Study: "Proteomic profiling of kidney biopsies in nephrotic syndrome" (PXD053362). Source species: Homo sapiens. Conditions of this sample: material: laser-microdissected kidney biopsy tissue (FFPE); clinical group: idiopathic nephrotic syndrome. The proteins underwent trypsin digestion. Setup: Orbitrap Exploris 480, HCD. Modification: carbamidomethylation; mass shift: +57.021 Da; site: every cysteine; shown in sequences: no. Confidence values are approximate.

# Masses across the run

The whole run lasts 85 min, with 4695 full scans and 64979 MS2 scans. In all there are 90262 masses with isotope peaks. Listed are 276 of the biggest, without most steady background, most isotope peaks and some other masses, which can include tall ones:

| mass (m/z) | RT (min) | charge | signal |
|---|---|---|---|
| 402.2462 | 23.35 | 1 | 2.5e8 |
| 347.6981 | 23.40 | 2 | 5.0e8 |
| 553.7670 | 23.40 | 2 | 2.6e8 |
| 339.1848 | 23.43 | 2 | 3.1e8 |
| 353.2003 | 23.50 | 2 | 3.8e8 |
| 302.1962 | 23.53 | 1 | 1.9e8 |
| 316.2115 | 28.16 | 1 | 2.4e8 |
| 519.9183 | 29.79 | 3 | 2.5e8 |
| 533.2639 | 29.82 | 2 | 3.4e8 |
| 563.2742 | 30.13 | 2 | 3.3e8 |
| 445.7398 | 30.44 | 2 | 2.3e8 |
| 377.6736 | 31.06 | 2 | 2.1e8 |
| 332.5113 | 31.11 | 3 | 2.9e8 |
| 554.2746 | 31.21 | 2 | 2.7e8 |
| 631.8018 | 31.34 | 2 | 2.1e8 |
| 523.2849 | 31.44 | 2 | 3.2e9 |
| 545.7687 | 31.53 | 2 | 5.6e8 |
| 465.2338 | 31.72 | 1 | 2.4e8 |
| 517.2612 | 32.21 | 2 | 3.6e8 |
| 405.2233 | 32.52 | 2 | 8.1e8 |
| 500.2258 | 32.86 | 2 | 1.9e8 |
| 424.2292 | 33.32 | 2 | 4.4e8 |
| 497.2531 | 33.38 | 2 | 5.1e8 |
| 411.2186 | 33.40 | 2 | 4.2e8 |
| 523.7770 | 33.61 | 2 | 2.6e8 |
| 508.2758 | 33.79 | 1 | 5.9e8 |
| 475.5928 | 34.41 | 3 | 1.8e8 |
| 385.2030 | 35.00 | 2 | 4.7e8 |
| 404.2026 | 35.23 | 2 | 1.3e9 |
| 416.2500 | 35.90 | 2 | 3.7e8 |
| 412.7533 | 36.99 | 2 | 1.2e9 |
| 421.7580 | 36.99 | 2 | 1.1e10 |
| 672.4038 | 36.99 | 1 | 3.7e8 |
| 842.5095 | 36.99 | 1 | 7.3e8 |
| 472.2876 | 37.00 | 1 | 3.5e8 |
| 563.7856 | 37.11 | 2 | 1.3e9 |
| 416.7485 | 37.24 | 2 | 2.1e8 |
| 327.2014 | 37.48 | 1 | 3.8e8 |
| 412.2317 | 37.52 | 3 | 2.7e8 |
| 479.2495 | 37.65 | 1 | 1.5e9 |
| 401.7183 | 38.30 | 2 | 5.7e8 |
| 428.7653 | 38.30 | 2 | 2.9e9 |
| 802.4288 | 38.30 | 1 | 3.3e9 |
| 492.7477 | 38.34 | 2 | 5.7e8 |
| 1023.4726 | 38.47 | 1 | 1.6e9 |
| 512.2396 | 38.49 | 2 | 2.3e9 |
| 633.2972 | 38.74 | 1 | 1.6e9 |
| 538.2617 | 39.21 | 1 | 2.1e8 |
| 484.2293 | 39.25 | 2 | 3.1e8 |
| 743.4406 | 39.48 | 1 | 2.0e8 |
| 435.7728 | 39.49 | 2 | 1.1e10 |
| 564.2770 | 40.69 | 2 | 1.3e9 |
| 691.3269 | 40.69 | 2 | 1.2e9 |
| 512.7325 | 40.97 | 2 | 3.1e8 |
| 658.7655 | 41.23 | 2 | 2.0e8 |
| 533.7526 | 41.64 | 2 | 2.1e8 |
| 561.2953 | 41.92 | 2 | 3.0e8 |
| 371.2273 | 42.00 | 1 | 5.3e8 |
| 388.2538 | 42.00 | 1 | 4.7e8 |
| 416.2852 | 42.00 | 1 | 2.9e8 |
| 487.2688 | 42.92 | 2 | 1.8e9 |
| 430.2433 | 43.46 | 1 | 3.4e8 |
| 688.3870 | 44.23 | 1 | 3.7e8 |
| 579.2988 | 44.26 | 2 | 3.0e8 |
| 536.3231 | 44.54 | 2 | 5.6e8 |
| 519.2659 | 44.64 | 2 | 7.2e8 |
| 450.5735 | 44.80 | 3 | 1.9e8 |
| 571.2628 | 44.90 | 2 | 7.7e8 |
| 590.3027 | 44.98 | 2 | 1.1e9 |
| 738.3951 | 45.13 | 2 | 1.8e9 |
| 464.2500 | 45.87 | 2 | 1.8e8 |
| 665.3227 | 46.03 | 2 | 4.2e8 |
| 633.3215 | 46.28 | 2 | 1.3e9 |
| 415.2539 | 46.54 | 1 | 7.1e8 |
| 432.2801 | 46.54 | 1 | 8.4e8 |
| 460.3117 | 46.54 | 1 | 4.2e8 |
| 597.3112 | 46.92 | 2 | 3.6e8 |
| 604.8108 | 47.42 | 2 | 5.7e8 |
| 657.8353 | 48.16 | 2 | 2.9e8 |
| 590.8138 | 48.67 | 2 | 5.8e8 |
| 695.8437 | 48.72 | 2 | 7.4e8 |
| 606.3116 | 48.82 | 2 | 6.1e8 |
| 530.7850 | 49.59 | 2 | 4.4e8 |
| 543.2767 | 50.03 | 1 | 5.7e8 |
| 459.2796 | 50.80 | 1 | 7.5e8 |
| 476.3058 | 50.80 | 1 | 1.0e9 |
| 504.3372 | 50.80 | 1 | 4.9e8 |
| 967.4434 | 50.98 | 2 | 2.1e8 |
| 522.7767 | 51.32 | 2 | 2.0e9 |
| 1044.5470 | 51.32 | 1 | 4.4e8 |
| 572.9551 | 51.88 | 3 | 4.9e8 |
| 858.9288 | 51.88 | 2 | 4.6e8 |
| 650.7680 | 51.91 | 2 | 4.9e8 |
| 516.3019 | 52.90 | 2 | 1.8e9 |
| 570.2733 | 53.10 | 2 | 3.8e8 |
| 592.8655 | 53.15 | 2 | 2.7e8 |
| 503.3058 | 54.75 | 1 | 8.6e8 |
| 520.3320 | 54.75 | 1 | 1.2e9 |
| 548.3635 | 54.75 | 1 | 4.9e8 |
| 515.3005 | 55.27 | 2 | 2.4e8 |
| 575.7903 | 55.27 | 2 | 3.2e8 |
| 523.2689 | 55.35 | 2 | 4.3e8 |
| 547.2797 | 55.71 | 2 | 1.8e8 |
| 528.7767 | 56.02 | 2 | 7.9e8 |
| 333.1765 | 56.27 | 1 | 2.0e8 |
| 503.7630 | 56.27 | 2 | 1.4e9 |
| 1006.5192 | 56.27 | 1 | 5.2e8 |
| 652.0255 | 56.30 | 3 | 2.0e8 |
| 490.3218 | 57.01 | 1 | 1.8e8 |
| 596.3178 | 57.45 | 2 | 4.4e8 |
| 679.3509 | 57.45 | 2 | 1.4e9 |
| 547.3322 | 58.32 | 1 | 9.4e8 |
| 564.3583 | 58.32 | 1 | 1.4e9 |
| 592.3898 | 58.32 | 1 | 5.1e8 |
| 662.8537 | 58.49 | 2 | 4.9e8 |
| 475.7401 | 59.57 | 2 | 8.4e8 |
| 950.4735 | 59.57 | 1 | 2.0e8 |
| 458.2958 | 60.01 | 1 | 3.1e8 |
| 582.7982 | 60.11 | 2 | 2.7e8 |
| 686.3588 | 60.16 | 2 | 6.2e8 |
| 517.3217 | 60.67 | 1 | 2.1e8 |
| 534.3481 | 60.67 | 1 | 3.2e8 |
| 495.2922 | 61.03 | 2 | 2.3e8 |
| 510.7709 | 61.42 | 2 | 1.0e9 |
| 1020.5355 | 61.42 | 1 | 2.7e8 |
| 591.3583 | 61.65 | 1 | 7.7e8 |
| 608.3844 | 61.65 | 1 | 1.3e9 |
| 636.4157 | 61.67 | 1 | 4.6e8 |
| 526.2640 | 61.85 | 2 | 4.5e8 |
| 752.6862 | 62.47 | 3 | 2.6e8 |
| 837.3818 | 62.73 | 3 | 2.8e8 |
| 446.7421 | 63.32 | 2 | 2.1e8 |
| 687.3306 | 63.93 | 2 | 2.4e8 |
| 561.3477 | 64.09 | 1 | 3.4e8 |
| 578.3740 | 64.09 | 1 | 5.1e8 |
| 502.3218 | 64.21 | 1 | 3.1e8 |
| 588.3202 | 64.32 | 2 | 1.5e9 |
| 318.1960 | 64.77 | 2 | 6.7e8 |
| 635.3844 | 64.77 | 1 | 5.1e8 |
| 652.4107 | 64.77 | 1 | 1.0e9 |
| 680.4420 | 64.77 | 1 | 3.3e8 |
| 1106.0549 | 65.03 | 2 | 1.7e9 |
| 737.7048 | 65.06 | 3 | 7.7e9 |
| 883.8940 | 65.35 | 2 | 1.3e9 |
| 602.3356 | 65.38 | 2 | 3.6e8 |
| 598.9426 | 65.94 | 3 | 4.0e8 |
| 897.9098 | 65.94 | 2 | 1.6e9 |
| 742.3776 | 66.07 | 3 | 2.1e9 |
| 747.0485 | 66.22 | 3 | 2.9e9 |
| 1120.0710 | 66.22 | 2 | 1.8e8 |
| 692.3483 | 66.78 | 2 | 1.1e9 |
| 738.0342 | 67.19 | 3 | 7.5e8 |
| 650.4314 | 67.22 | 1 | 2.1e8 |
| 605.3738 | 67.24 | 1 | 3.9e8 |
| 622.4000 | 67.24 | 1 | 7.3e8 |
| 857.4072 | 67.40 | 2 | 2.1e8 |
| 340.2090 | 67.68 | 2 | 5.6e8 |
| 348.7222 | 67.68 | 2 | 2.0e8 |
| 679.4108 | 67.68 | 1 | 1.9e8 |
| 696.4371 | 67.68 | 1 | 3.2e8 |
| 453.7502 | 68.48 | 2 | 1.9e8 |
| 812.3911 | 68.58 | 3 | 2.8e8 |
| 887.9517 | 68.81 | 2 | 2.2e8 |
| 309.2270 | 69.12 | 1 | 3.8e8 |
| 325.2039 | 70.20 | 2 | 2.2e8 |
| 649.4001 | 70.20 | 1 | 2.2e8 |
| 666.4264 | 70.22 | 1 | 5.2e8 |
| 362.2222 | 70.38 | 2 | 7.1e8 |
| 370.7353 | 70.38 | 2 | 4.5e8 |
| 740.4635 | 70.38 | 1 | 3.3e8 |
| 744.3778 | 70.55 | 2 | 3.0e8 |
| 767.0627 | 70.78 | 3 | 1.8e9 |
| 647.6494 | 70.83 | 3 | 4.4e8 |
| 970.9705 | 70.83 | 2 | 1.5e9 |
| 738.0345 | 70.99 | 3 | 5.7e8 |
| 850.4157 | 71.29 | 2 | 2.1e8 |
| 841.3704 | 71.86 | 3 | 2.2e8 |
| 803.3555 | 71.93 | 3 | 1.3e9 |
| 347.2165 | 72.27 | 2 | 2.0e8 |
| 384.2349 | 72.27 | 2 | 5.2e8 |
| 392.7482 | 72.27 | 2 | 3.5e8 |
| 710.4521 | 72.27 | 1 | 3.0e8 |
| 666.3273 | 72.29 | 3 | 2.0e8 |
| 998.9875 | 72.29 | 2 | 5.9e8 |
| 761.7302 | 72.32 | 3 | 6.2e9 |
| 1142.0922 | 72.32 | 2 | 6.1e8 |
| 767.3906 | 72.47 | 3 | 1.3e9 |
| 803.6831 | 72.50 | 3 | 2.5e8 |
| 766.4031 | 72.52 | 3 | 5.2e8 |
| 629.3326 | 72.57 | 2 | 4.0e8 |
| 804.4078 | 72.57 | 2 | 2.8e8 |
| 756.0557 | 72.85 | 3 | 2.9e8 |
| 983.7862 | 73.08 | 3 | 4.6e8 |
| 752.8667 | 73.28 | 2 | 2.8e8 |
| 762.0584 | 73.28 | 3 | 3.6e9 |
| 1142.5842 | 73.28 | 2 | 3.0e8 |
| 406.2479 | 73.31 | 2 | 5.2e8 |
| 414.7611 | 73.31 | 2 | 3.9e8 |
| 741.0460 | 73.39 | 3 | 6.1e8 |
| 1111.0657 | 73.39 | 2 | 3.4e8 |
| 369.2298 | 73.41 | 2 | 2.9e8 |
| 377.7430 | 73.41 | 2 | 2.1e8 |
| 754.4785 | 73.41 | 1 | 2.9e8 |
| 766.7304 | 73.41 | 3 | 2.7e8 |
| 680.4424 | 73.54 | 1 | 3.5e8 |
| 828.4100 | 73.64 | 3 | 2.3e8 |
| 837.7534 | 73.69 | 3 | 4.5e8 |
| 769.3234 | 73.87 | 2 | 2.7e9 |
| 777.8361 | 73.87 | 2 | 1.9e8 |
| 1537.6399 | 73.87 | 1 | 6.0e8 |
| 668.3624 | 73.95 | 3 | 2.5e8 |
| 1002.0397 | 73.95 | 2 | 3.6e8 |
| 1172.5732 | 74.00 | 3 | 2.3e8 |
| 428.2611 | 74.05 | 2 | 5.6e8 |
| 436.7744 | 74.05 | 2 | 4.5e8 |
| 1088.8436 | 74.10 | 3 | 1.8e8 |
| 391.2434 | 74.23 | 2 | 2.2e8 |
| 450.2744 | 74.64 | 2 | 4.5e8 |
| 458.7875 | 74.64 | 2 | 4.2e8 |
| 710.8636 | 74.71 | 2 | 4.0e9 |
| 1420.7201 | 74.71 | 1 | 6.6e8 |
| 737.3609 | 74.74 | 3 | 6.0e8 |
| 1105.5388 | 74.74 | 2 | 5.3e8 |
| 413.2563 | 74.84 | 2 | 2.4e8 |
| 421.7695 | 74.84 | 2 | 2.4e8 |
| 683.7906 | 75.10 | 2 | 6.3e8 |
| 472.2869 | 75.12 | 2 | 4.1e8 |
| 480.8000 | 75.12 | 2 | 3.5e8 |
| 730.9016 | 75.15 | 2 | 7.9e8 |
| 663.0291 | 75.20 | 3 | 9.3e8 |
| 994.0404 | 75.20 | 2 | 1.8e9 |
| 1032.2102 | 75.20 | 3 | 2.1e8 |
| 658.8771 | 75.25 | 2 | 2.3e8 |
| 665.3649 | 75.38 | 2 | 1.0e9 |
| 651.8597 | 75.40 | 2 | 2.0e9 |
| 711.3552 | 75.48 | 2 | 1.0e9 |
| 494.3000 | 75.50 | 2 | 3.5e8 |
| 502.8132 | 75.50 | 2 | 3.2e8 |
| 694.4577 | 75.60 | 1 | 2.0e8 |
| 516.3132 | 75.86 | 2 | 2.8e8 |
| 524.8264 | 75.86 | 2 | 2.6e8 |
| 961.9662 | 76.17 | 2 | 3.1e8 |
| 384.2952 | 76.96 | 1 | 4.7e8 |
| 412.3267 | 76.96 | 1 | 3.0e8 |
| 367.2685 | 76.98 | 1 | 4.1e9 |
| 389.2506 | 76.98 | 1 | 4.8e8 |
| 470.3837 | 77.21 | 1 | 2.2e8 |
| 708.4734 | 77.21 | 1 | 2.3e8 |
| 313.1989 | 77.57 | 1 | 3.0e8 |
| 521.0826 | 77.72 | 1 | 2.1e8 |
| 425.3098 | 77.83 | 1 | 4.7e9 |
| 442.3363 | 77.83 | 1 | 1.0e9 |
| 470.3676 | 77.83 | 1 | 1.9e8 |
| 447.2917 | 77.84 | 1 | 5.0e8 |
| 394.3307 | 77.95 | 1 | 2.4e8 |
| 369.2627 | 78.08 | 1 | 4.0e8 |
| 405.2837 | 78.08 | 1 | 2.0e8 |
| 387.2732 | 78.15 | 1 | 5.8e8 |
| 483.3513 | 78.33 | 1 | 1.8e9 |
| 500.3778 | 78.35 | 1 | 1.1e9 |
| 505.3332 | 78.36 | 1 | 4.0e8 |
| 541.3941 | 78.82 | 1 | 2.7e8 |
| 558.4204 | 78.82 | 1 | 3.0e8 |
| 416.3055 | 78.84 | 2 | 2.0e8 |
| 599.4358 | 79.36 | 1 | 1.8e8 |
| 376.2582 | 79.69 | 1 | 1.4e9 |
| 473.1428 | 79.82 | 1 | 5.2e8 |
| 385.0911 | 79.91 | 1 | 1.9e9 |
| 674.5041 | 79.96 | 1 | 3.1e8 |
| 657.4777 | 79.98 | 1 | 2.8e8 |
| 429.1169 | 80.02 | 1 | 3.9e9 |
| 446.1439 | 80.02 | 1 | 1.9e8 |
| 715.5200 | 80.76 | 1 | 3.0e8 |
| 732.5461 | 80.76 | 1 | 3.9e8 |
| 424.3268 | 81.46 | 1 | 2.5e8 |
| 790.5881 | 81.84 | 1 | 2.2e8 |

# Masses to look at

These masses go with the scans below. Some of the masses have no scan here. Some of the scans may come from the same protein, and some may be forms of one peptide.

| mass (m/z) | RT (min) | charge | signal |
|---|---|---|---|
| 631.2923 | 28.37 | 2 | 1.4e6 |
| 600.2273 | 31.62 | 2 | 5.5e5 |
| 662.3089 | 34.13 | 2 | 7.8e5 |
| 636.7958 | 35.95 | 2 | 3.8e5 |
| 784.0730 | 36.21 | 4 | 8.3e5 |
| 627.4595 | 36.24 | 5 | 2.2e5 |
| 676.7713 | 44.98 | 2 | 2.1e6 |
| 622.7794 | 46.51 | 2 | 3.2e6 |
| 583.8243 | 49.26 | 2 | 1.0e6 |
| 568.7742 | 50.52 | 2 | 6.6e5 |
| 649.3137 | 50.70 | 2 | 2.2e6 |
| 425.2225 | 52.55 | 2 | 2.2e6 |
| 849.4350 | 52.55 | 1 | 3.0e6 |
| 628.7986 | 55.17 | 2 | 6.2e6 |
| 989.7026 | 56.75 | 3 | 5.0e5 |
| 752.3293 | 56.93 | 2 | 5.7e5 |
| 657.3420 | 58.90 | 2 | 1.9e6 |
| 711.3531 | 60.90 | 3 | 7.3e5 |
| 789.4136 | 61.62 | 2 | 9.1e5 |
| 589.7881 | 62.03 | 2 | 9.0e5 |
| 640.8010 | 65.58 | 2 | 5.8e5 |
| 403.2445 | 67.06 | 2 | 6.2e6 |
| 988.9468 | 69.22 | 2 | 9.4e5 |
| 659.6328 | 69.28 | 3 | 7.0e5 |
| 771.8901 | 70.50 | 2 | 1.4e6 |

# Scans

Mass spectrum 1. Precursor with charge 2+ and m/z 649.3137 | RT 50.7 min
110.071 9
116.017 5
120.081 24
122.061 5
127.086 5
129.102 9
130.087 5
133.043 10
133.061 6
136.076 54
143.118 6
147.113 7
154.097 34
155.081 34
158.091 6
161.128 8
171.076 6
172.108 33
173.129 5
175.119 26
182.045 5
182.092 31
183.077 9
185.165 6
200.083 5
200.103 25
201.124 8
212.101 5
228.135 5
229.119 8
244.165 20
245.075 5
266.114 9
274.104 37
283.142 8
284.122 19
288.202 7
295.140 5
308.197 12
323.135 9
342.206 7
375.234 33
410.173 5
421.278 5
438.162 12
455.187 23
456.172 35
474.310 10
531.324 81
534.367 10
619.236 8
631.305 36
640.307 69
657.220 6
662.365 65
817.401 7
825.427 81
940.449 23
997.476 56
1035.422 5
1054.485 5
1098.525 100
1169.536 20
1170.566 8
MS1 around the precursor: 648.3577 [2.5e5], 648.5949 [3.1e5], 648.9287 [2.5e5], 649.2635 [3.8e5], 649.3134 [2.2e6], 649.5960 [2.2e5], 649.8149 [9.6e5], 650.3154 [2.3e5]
Candidate peptides:
1) QATGDYMGVSLR (99%)
Source protein: Laminin subunit alpha-5 (LAMA5, O15230)
Fragment annotation: 136.076: immonium Y, 158.091: y1-NH3, 172.108: a2, 173.129: SL-CO internal, 175.119: y1, 182.092: b2-H2O, 183.077: b2-NH3, 200.103: b2, 201.124: SL internal, 274.104: TGD internal, 283.142: b3-H2O, 284.122: b3-NH3, 288.202: y2, 375.234: y3, 455.187: b5-H2O, 456.172: b5-NH3, 531.324: y5, 619.236: b6-NH3, 640.307: precursor-H2O 2+, 662.365: y6, 825.427: y7, 940.449: y8, 997.476: y9, 1098.525: y10

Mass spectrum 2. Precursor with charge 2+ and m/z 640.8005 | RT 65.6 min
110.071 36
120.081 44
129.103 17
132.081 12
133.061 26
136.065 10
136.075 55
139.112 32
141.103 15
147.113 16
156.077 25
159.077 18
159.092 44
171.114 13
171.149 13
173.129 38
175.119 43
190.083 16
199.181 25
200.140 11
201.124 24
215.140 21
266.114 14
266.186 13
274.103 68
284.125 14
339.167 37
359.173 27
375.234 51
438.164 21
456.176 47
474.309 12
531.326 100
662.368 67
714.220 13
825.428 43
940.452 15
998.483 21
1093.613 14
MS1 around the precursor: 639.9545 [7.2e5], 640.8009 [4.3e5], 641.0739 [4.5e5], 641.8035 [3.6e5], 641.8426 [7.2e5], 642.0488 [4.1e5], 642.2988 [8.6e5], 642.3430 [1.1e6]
Relative to scan 1, the neutral mass is about 17.03 Da lighter. The peaks in common include scan 1's y1, y3, y5, y6, y7 and y8.
Candidate peptides:
1) [Gln->pyro-Glu]-QATGDYMGVSLR (99%)
Source protein: Laminin subunit alpha-5 (LAMA5, O15230)
Fragment annotation: 136.075: immonium Y, 159.077: TG internal, 173.129: SL-CO internal, 175.119: y1, 201.124: SL internal, 266.114: b3-H2O, 274.103: TGD internal, 284.125: b3, 375.234: y3, 438.164: b5-H2O, 456.176: b5, 474.309: y4, 531.326: y5, 662.368: y6, 825.428: y7, 940.452: y8

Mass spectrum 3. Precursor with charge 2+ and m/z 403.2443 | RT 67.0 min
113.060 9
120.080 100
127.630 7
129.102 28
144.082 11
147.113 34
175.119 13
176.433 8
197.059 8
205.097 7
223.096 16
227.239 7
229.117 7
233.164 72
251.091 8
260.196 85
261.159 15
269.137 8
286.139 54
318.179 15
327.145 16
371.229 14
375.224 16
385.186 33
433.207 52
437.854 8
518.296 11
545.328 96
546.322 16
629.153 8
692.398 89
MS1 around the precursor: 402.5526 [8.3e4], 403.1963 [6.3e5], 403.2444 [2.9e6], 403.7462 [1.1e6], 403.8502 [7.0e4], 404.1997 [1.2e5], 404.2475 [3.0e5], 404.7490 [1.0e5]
Candidate peptides:
1) IFGLDIK (98%)
Source protein: Mitochondrial amidoxime reducing component 2 (MTARC2, Q969Z3) (or a close relative)
Fragment annotation: 120.080: immonium F, 129.102: y1-H2O, 147.113: y1, 205.097: FG internal, 229.117: LD internal, 233.164: a2, 260.196: y2, 261.159: b2, 286.139: GLD internal, 318.179: b3, 375.224: y3, 433.207: FGLD internal, 545.328: y5, 692.398: y6

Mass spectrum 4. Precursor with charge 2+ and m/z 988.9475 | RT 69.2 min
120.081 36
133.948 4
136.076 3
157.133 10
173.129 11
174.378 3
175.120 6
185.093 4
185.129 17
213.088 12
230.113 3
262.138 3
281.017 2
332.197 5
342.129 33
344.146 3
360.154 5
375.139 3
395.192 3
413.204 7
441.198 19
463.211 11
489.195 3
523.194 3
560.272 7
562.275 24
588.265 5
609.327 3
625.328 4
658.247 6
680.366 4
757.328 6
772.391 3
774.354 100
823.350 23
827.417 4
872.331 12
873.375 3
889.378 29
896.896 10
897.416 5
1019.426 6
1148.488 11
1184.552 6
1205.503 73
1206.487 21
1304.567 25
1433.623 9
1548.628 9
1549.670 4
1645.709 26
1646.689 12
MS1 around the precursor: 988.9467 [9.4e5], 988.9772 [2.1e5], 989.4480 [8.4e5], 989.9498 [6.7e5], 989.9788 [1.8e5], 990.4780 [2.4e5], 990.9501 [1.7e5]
Candidate peptides:
1) ALFPDEVGCVDPDVCQR (99%)
Source protein: Sodium/glucose cotransporter 4 (SLC5A9, Q2M3M2)
Fragment annotation: 120.081: immonium F, 157.133: a2, 175.120: y1, 185.093: PD-CO internal, 185.129: b2, 213.088: PD internal, 332.197: b3, 342.129: PDE internal, 344.146: DEV internal, 360.154: FPD internal, 441.198: PDEV internal, 463.211: y3, 489.195: FPDE internal, 562.275: y4, 658.247: PDEVGC internal, 757.328: y6-NH3, 772.391: b7, 774.354: y6, 823.350: y14 2+, 889.378: y7, 896.896: y15 2+, 1148.488: y9, 1205.503: y10, 1304.567: y11, 1433.623: y12, 1548.628: y13, 1645.709: y14

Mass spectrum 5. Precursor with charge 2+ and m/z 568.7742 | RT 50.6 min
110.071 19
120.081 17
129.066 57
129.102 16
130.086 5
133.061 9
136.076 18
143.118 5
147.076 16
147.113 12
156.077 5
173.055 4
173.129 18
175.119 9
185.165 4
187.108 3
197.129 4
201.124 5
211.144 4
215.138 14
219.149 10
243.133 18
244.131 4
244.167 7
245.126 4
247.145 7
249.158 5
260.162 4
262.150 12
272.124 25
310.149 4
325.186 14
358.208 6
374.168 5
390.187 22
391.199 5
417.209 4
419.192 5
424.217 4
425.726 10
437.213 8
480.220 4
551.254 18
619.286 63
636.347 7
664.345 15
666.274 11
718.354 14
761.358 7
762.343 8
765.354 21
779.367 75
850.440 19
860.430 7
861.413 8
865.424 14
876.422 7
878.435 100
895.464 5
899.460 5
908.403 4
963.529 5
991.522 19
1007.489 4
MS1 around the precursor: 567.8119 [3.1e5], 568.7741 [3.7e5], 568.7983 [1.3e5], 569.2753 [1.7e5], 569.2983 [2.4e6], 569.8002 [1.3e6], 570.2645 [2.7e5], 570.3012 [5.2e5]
Candidate peptides:
1) GDVFVPMESR (99%)
Source protein: Laminin subunit alpha-5 (LAMA5, O15230)
Fragment annotation: 120.081: immonium F, 173.055: b2, 175.119: y1, 244.131: a3, 245.126: y2-NH3, 262.150: y2, 272.124: b3, 310.149: y5 2+, 374.168: y3-NH3, 391.199: y3, 419.192: b4, 424.217: y7-H2O 2+, 619.286: y5, 718.354: y6, 865.424: y7

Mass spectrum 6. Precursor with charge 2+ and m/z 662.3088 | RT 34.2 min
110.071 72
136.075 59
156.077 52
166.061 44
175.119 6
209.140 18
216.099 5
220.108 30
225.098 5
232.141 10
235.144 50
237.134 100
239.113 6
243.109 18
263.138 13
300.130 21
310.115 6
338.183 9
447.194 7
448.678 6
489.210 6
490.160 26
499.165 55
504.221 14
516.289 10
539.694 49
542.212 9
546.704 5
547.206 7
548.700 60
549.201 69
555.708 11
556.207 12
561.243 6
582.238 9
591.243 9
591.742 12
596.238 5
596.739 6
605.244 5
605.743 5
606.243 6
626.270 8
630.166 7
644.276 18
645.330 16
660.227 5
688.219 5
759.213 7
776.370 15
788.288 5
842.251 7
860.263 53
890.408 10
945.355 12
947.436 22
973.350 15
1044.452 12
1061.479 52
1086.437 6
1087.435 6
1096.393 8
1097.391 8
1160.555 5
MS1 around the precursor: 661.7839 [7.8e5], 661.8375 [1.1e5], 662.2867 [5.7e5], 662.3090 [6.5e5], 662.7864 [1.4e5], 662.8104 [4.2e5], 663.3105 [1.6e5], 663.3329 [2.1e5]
Candidate peptides:
1) YVNGNMENAVGR (99%)
Source protein: Neprilysin (MME, P08473)
Fragment annotation: 136.075: immonium Y, 175.119: y1, 232.141: y2, 235.144: a2, 263.138: b2, 516.289: y5, 645.330: y6, 776.370: y7, 890.408: y8, 947.436: y9, 1044.452: y10-NH3, 1061.479: y10, 1160.555: y11

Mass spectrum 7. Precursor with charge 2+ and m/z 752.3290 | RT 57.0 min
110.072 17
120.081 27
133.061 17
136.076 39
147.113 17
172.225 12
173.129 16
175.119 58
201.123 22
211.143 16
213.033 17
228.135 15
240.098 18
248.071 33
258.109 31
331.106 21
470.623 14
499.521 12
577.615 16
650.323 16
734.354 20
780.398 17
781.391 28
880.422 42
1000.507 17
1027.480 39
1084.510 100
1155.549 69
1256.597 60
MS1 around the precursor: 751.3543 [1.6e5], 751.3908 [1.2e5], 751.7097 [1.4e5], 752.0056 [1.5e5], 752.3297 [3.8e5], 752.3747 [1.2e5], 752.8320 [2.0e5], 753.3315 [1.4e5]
Candidate peptides:
1) SCTAGFETNVFDR (99%)
Source protein: Low-density lipoprotein receptor-related protein 2 (LRP2, P98164)
Fragment annotation: 120.081: immonium F, 175.119: y1, 248.071: b2, 331.106: b3-H2O, 650.323: y5, 734.354: y6-NH3, 880.422: y7, 1027.480: y8, 1084.510: y9, 1155.549: y10, 1256.597: y11

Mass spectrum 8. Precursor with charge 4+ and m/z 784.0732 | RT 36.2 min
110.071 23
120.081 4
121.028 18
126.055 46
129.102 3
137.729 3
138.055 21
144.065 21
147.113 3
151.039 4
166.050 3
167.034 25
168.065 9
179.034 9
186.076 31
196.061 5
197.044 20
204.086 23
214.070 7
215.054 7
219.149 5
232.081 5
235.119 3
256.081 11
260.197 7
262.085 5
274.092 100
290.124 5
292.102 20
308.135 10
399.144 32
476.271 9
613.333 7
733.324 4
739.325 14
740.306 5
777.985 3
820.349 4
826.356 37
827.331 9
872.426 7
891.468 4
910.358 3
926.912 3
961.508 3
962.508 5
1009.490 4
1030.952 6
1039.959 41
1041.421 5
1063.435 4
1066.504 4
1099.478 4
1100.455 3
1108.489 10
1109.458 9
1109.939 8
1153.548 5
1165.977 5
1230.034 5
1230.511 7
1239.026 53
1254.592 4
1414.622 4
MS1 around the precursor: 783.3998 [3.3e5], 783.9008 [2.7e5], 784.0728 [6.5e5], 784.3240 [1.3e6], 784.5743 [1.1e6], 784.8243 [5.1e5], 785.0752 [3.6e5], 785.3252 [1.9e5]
Candidate peptides:
1) TCHPEYFQCTSGHCVHSELK, carrying O-linked sugar of composition HexNAc1Hex1NeuAc1 (+656.228 Da) at an undetermined site (90%)
Source protein: Low-density lipoprotein receptor-related protein 2 (LRP2, P98164)
Fragment annotation: 110.071: immonium H, 120.081: immonium F, 129.102: y1-H2O, 138.055: ox HexNAc fragment, 144.065: ox HexNAc fragment, 147.113: y1, 168.065: ox HexNAc-2H2O, 186.076: ox HexNAc-H2O, 204.086: ox HexNAc, 235.119: HP internal, 260.197: y2, 262.085: b2, 274.092: ox NeuAc-H2O, 292.102: ox NeuAc, 399.144: b3, 476.271: y4, 613.333: y5, 739.325: y18 3+, 826.356: Y0 3+, 872.426: y7, 926.912: y15 2+, 1009.490: y8, 1030.952: y17-H2O 2+, 1039.959: y17 2+, 1063.435: b8, 1066.504: y9, 1099.478: y18-H2O 2+, 1108.489: y18 2+, 1153.548: y10, 1165.977: b19 2+, 1239.026: Y0 2+, 1254.592: y11, 1414.622: y12

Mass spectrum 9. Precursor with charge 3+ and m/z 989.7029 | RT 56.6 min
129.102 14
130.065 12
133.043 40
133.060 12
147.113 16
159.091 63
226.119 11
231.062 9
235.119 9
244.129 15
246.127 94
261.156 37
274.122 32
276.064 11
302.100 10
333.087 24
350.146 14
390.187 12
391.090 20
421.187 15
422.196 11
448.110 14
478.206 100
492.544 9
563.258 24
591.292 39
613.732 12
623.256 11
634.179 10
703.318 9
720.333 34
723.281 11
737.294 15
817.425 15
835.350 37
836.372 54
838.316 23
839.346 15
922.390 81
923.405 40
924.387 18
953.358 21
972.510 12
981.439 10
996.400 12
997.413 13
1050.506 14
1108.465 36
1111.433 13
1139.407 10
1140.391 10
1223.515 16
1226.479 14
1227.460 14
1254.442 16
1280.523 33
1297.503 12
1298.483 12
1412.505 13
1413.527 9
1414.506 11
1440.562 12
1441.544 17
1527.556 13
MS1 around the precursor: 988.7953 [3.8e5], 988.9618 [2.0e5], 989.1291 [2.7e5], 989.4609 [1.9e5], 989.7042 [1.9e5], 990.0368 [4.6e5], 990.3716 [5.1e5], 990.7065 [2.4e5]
Candidate peptides:
1) CIPHDNVCDDADDCGDWSDELGCNK (99%)
Source protein: Low-density lipoprotein receptor-related protein 2 (LRP2, P98164)
Fragment annotation: 129.102: y1-H2O, 133.043: a1, 147.113: y1, 159.091: immonium W, 231.062: DD internal, 235.119: PH internal, 244.129: y2-NH3, 246.127: a2, 261.156: y2, 274.122: b2, 276.064: CD internal, 302.100: DDA internal, 333.087: DCG internal, 350.146: PHD internal, 391.090: CDD internal, 421.187: y3, 448.110: DDCG internal, 478.206: y4, 563.258: PHDNV internal, 591.292: y5, 613.732: b10 2+, 623.256: b5, 703.318: y6-NH3, 720.333: y6, 737.294: b6, 835.350: y7, 836.372: b7, 922.390: y8, 996.400: b8, 1108.465: y9, 1111.433: b9, 1223.515: y10, 1226.479: b10, 1280.523: y11, 1297.503: b11, 1412.505: b12, 1440.562: y12, 1527.556: b13

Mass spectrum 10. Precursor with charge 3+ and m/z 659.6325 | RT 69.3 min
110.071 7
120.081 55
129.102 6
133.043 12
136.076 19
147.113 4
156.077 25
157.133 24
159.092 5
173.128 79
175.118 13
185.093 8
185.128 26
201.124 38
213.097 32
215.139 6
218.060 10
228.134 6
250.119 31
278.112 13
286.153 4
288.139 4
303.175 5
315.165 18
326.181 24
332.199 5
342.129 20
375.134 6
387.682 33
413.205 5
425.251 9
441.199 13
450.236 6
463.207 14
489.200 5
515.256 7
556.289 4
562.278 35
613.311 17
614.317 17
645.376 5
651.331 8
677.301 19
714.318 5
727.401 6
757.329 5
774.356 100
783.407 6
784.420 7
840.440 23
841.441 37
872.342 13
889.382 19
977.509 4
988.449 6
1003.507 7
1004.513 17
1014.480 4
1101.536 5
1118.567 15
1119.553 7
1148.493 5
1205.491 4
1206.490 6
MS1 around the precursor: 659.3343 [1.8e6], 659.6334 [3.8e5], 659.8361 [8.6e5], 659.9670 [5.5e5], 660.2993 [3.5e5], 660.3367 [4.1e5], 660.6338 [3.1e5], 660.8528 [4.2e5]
Same neutral mass as scan 4, in a different charge state and at about the same time. Recurring here: that scan's b2, b3, y1, y3, y4, y6, y7 and y10.
Candidate peptides:
1) ALFPDEVGCVDPDVCQR (99%)
Source protein: Sodium/glucose cotransporter 4 (SLC5A9, Q2M3M2)
Fragment annotation: 120.081: immonium F, 133.043: immonium C(cam), 157.133: a2, 175.118: y1, 185.128: b2, 286.153: y2-NH3, 303.175: y2, 332.199: b3, 342.129: PDE internal, 375.134: CVD internal, 387.682: y6 2+, 441.199: PDEV internal, 463.207: y3, 489.200: FPDE internal, 562.278: y4, 677.301: y5, 757.329: y6-NH3, 774.356: y6, 889.382: y7, 988.449: y8, 1205.491: y10, 1206.490: y10 M+1

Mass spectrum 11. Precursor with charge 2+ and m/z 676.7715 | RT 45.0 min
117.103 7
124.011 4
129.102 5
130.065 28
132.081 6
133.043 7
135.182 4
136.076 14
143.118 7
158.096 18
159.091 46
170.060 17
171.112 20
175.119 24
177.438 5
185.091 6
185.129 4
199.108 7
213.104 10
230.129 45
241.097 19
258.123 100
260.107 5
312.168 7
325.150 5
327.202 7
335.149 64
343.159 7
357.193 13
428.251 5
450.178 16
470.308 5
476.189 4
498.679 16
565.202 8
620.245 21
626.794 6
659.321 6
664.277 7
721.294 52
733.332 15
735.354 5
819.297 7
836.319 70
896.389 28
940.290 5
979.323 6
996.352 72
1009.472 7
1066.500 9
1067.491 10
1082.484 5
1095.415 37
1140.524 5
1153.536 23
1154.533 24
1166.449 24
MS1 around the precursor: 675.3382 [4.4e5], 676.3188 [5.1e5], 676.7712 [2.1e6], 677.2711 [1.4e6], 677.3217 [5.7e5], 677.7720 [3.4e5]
Candidate peptides:
1) WAVCN[Deamidated]GVDDCR (99%)
Source protein: Low-density lipoprotein receptor-related protein 2 (LRP2, P98164)
Fragment annotation: 133.043: immonium C(cam), 143.118: AV-CO internal, 159.091: immonium W, 171.112: AV internal, 175.119: y1, 230.129: a2, 258.123: b2, 260.107: VC internal, 335.149: y2, 357.193: b3, 450.178: y3, 498.679: y8 2+, 565.202: y4, 664.277: y5, 721.294: y6, 819.297: y7-NH3, 836.319: y7, 979.323: y8-NH3, 996.352: y8, 1095.415: y9, 1166.449: y10

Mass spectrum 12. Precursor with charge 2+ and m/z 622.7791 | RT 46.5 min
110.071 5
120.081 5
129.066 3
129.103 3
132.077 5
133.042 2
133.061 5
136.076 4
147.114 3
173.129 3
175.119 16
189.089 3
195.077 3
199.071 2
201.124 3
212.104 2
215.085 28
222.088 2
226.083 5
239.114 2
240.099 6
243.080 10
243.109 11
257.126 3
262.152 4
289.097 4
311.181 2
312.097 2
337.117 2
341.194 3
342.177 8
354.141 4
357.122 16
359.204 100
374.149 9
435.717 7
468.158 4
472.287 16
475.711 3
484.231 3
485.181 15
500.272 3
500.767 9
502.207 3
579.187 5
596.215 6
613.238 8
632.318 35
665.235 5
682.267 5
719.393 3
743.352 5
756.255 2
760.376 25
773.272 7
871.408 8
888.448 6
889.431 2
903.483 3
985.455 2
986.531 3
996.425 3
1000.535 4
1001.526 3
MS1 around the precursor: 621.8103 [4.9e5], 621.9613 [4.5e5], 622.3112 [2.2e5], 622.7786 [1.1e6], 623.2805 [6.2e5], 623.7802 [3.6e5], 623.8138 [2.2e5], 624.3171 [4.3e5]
Candidate peptides:
1) CVN[Ammonia-loss]QQCIPSR (45%)
2) CVNQ[Ammonia-loss]QCIPSR (15%)
3) anything else (40%)
The site of the modification is ambiguous.
Source protein: Low-density lipoprotein receptor-related protein 2 (LRP2, P98164), if the peptide is right
Fragment annotation, taking the likeliest candidate: 133.042: a1, 175.119: y1, 226.083: N[Ammonia-loss]Q internal, 257.126: QQ internal, 262.152: y2, 289.097: QC internal, 341.194: y3-H2O, 342.177: y3-NH3, 354.141: N[Ammonia-loss]QQ internal, 357.122: b3, 359.204: y3, 435.717: y7-H2O 2+, 468.158: b4-NH3, 472.287: y4, 485.181: b4, 596.215: b5-NH3, 613.238: b5, 632.318: y5, 743.352: y6-NH3, 760.376: y6, 773.272: b6, 871.408: y7-NH3, 985.455: y8

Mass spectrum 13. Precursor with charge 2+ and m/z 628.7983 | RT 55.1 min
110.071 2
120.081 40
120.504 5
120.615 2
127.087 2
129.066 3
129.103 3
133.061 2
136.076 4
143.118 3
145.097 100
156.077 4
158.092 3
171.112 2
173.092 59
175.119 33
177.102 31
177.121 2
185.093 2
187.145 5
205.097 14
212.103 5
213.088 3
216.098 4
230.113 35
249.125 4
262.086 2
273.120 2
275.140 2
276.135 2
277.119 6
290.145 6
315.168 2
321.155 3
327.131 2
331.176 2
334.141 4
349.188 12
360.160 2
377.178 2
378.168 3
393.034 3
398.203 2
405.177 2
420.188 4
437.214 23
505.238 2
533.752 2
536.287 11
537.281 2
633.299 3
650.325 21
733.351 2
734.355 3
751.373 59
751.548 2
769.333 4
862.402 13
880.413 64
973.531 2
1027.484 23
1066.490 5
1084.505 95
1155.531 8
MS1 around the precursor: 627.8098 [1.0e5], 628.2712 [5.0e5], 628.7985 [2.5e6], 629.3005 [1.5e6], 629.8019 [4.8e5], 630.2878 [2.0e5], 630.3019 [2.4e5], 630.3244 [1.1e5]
Relative to scan 7, the neutral mass is about 247.06 Da lighter. The peaks in common include scan 7's y1, y5, y7, y8, y9 and y10.
Candidate peptides:
1) TAGFETNVFDR (99%)
Source protein: Low-density lipoprotein receptor-related protein 2 (LRP2, P98164)
Fragment annotation: 120.081: immonium F, 129.066: AG internal, 145.097: a2, 158.092: y1-NH3, 173.092: b2, 175.119: y1, 177.102: GF-CO internal, 205.097: GF internal, 212.103: b3-H2O, 216.098: TN internal, 230.113: b3, 249.125: FE-CO internal, 273.120: y2-NH3, 276.135: AGF internal, 277.119: FE internal, 290.145: y2, 315.168: TNV internal, 334.141: GFE internal, 349.188: a4, 377.178: b4, 378.168: FET internal, 405.177: AGFE internal, 420.188: y3-NH3, 437.214: y3, 505.238: y8-H2O 2+, 533.752: y9-H2O 2+, 536.287: y4, 633.299: y5-NH3, 650.325: y5, 751.373: y6, 862.402: y7-H2O, 880.413: y7, 1027.484: y8, 1066.490: y9-H2O, 1084.505: y9, 1155.531: y10

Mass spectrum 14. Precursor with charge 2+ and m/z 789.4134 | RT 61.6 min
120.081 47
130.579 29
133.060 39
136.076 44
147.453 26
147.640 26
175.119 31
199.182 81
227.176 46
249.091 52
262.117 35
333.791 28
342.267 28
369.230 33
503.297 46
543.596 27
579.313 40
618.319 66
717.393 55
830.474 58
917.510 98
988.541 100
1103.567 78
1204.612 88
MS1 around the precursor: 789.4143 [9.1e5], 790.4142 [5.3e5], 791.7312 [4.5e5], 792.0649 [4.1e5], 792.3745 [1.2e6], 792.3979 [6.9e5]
Candidate peptides:
1) LIM[Oxidation]TDASLVDLNTR (99%)
Source protein: Mitochondrial amidoxime reducing component 2 (MTARC2, Q969Z3)
Fragment annotation: 175.119: y1, 199.182: a2, 227.176: b2, 249.091: M[Oxidation]T internal, 503.297: y4, 618.319: y5, 717.393: y6, 830.474: y7, 917.510: y8, 988.541: y9, 1103.567: y10, 1204.612: y11

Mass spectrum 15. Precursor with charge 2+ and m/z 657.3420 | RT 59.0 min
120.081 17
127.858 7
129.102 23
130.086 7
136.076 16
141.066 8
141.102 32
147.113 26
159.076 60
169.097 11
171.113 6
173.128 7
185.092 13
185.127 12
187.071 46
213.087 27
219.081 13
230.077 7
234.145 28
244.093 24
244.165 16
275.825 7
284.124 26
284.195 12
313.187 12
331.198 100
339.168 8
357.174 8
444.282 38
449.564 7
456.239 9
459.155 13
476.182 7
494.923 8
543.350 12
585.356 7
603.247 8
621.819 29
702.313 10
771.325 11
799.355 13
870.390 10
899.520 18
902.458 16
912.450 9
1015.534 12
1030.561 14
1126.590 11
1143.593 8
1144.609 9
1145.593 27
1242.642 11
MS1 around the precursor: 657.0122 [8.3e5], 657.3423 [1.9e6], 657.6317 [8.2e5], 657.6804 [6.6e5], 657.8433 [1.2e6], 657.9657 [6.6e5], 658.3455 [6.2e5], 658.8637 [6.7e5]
Candidate peptides:
1) APDMDQLVLPSK (99%)
Source protein: Mitochondrial amidoxime reducing component 2 (MTARC2, Q969Z3)
Fragment annotation: 129.102: y1-H2O, 130.086: y1-NH3, 141.102: a2, 147.113: y1, 169.097: b2, 185.092: PS internal, 213.087: PD internal, 234.145: y2, 244.093: DQ internal, 284.124: b3, 313.187: y3-H2O, 331.198: y3, 357.174: DQL internal, 444.282: y4, 459.155: PDMD internal, 543.350: y5, 621.819: y11 2+, 899.520: y8, 1030.561: y9, 1145.593: y10, 1242.642: y11

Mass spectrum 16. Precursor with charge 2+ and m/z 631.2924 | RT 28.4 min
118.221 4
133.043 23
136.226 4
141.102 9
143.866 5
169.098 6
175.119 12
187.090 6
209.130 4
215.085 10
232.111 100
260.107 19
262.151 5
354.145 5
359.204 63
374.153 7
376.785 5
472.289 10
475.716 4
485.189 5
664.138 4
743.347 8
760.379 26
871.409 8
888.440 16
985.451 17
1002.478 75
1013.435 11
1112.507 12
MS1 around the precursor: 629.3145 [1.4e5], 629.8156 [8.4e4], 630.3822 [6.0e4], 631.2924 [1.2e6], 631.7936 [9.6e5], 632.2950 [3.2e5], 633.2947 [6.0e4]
Candidate peptides:
1) CVNQQCIPSR (99%)
Source protein: Low-density lipoprotein receptor-related protein 2 (LRP2, P98164)
Fragment annotation: 133.043: a1, 175.119: y1, 232.111: a2, 260.107: b2, 262.151: y2, 359.204: y3, 374.153: b3, 472.289: y4, 743.347: y6-NH3, 760.379: y6, 871.409: y7-NH3, 888.440: y7, 985.451: y8-NH3, 1002.478: y8

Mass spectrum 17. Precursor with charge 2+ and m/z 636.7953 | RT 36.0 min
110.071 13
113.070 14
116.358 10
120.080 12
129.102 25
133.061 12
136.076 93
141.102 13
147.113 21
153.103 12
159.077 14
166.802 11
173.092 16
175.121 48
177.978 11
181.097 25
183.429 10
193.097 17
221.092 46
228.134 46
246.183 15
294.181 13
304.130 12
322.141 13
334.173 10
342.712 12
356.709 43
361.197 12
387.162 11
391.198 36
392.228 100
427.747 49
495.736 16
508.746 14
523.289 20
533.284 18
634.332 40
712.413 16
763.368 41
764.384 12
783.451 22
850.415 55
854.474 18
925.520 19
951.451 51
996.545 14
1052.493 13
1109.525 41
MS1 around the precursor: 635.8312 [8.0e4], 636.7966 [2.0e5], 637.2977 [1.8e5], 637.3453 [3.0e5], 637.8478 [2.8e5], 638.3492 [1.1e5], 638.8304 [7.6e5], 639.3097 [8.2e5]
Candidate peptides:
1) YGTTSETATWR (99%)
Source protein: Neprilysin (MME, P08473)
Fragment annotation: 136.076: immonium Y, 159.077: GT internal, 173.092: TA internal, 175.121: y1, 193.097: a2, 221.092: b2, 304.130: b3-H2O, 322.141: b3, 361.197: y2, 533.284: y4, 634.332: y5, 763.368: y6, 850.415: y7, 951.451: y8, 1052.493: y9, 1109.525: y10

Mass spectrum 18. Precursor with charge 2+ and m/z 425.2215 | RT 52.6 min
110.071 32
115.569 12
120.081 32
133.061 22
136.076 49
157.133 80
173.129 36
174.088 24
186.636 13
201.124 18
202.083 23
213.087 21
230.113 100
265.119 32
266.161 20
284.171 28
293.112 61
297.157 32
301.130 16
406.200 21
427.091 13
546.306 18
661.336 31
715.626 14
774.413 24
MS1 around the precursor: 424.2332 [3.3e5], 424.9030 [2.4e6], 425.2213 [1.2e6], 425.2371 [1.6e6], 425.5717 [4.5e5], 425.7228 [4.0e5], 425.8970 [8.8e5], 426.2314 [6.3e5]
Candidate peptides:
1) YEILTPN (95%)
Source protein: Myosin-9 (MYH9, P35579) (or a close relative)
Fragment annotation: 133.061: y1, 136.076: immonium Y, 213.087: y2-NH3, 230.113: y2, 265.119: a2, 293.112: b2, 406.200: b3

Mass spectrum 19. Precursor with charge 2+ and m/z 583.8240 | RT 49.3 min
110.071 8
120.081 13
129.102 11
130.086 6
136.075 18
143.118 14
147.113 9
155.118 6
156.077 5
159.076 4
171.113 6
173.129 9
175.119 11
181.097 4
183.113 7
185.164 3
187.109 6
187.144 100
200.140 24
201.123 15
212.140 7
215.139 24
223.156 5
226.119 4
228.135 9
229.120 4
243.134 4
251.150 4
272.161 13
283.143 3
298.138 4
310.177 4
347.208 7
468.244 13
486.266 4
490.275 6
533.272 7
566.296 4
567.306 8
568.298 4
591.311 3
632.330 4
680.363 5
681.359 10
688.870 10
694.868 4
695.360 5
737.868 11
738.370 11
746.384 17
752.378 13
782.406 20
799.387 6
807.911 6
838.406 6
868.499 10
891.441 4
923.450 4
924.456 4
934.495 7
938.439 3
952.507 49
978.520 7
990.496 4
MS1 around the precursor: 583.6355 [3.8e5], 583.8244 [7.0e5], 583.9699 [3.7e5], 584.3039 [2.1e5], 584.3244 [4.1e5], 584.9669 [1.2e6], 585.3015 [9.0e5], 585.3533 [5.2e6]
Candidate peptides:
1) TLGLTNVGTYK (99%)
Source protein: Alanine--glyoxylate aminotransferase 2, mitochondrial (AGXT2, Q9BYV1)
Fragment annotation: 129.102: y1-H2O, 130.086: y1-NH3, 136.075: immonium Y, 143.118: LG-CO internal, 147.113: y1, 159.076: GT internal, 171.113: LG internal, 187.144: a2, 215.139: b2, 272.161: b3, 310.177: y2, 468.244: y4, 567.306: y5, 681.359: y6, 782.406: y7, 934.495: y9-H2O, 952.507: y9

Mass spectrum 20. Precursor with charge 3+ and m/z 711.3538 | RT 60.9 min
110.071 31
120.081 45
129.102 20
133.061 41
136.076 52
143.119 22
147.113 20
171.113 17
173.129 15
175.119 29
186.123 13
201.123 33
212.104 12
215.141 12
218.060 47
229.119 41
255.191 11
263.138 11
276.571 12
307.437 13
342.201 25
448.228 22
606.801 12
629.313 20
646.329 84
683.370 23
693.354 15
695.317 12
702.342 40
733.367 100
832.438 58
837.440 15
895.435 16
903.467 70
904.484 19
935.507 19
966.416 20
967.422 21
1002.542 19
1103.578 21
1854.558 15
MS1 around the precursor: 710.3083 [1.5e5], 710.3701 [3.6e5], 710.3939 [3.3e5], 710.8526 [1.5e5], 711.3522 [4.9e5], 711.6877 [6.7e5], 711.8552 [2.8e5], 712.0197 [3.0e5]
Candidate peptides:
1) GCPTTVANVETVAVSPTICR (90%)
Source protein: NADH dehydrogenase [ubiquinone] flavoprotein 1, mitochondrial (NDUFV1, P49821)
Fragment annotation: 143.119: VA-CO internal, 171.113: VA internal, 173.129: TV-CO internal, 175.119: y1, 201.123: TV internal, 215.141: TI internal, 218.060: b2, 229.119: VE internal, 448.228: y3, 629.313: y5-NH3, 646.329: y5, 733.367: y6, 832.438: y7, 903.467: y8, 1002.542: y9, 1103.578: y10

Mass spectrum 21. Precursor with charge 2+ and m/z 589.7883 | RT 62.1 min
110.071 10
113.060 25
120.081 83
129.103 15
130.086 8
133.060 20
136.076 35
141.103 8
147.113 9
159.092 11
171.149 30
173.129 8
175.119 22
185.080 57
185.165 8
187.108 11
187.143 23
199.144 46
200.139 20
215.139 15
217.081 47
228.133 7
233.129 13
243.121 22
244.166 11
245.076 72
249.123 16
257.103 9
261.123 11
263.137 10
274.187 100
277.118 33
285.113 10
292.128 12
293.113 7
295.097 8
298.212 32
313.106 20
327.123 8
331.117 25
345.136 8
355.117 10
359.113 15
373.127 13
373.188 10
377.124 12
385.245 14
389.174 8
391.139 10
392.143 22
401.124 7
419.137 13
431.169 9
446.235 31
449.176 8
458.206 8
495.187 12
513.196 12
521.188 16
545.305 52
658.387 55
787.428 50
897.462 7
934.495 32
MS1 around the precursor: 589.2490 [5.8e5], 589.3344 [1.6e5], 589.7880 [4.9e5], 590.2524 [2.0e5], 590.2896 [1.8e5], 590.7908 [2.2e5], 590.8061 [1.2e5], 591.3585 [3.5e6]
Candidate peptides:
1) DEFEIVGDVR (99%)
Source protein: Alanine--glyoxylate aminotransferase 2, mitochondrial (AGXT2, Q9BYV1)
Fragment annotation: 120.081: immonium F, 175.119: y1, 217.081: a2, 245.076: b2, 249.123: EF-CO internal, 274.187: y2, 277.118: EF internal, 392.143: b3, 446.235: y4, 521.188: b4, 545.305: y5, 658.387: y6, 787.428: y7, 934.495: y8

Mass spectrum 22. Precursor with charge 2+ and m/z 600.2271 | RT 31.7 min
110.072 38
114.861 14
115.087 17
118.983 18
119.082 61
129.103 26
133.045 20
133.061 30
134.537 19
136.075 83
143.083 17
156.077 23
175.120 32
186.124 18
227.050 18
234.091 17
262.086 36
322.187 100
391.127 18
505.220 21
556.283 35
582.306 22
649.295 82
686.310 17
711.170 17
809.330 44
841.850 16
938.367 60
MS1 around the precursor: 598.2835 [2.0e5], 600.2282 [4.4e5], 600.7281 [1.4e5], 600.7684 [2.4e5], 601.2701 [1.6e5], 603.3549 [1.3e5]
Candidate peptides:
1) TCECPDDFR (99%)
Source protein: Low-density lipoprotein receptor-related protein 2 (LRP2, P98164)
Fragment annotation: 133.045: immonium C(cam), 175.120: y1, 234.091: a2, 262.086: b2, 322.187: y2, 391.127: b3, 649.295: y5, 809.330: y6, 938.367: y7

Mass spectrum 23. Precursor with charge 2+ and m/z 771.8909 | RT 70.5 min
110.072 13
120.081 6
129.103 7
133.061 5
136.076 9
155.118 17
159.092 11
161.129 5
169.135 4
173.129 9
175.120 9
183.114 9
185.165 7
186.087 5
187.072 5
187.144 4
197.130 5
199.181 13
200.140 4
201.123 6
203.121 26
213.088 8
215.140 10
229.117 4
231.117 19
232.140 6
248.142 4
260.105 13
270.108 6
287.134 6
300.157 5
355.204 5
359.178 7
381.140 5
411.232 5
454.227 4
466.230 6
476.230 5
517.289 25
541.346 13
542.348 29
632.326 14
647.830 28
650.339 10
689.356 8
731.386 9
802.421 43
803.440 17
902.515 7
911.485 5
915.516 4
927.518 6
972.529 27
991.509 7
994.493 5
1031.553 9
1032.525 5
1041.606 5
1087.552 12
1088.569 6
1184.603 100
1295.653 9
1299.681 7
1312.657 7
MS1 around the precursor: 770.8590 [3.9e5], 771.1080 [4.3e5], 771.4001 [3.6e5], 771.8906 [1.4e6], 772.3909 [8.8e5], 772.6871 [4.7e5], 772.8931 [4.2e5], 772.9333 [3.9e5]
Candidate peptides:
1) VMQPDGIAVDWVGR (99%)
Source protein: Low-density lipoprotein receptor-related protein 2 (LRP2, P98164)
Fragment annotation: 159.092: immonium W, 175.120: y1, 203.121: a2, 213.088: PD internal, 231.117: b2, 232.140: y2, 260.105: MQ internal, 270.108: PDG internal, 359.178: b3, 454.227: PDGIA internal, 517.289: y4, 632.326: y5, 647.830: y12-H2O 2+, 731.386: y6, 802.421: y7, 915.516: y8, 972.529: y9, 1087.552: y10, 1184.603: y11, 1295.653: y12-NH3, 1312.657: y12

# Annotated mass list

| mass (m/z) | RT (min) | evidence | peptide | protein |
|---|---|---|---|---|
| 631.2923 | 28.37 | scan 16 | CVNQQCIPSR | LRP2 |
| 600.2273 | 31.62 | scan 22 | TCECPDDFR | LRP2 |
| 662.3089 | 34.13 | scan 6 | YVNGNMENAVGR | MME |
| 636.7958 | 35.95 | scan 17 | YGTTSETATWR | MME |
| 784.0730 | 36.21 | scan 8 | TCHPEYFQCTSGHCVHSELK and O-linked sugar of composition HexNAc1Hex1NeuAc1 (+656.228 Da), position not fixed by the fragments | LRP2 |
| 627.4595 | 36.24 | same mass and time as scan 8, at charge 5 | TCHPEYFQCTSGHCVHSELK and O-linked sugar of composition HexNAc1Hex1NeuAc1 (+656.228 Da), position not fixed by the fragments | LRP2 |
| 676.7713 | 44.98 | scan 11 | WAVCN[Deamidated]GVDDCR | LRP2 |
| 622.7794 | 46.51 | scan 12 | CVN[Ammonia-loss]QQCIPSR (only a guess) | LRP2, if the peptide is right |
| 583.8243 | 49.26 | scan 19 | TLGLTNVGTYK | AGXT2 |
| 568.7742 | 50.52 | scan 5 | GDVFVPMESR | LAMA5 |
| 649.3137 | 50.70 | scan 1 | QATGDYMGVSLR | LAMA5 |
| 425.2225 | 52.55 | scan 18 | YEILTPN | MYH9 (or a close relative) |
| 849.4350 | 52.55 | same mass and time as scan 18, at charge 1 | YEILTPN | MYH9 (or a close relative) |
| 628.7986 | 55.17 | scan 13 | TAGFETNVFDR | LRP2 |
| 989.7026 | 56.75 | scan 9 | CIPHDNVCDDADDCGDWSDELGCNK | LRP2 |
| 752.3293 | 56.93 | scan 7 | SCTAGFETNVFDR | LRP2 |
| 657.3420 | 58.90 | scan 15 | APDMDQLVLPSK | MTARC2 |
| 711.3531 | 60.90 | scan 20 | GCPTTVANVETVAVSPTICR | NDUFV1 |
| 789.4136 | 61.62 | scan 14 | LIM[Oxidation]TDASLVDLNTR | MTARC2 |
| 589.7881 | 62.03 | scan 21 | DEFEIVGDVR | AGXT2 |
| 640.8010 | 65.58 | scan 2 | [Gln->pyro-Glu]-QATGDYMGVSLR | LAMA5 |
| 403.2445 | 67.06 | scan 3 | IFGLDIK | MTARC2 (or a close relative) |
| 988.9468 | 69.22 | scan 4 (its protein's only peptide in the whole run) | ALFPDEVGCVDPDVCQR | SLC5A9 (rests on one peptide) |
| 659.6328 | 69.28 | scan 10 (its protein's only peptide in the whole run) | ALFPDEVGCVDPDVCQR | SLC5A9 (rests on one peptide) |
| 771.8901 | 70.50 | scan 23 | VMQPDGIAVDWVGR | LRP2 |

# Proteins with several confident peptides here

- Scans 1, 2 and 5: 2 peptides of Laminin subunit alpha-5 (LAMA5, O15230). These scans cover residues 1723-1732 and 2789-2800 of its 3695 residues.
- Scans 3, 14 and 15: 3 peptides of Mitochondrial amidoxime reducing component 2 (MTARC2, Q969Z3). These scans cover residues 127-138, 150-156 and 213-226 of its 335 residues. 1 of the peptides could also come from a close relative.
- Scans 6 and 17: 2 peptides of Neprilysin (MME, P08473). These scans cover residues 399-409 and 414-425 of its 750 residues.
- Scans 7, 8, 9, 11, 13, 16, 22 and 23: 8 peptides of Low-density lipoprotein receptor-related protein 2 (LRP2, P98164). These scans cover residues 3490-3498, 3696-3706, 3766-3775, 3797-3816, 3940-3964, 3990-4002 and 4141-4154 of its 4655 residues. Scan 12 may belong here too.
- Scans 19 and 21: 2 peptides of Alanine--glyoxylate aminotransferase 2, mitochondrial (AGXT2, Q9BYV1). These scans cover residues 204-214 and 423-432 of its 514 residues.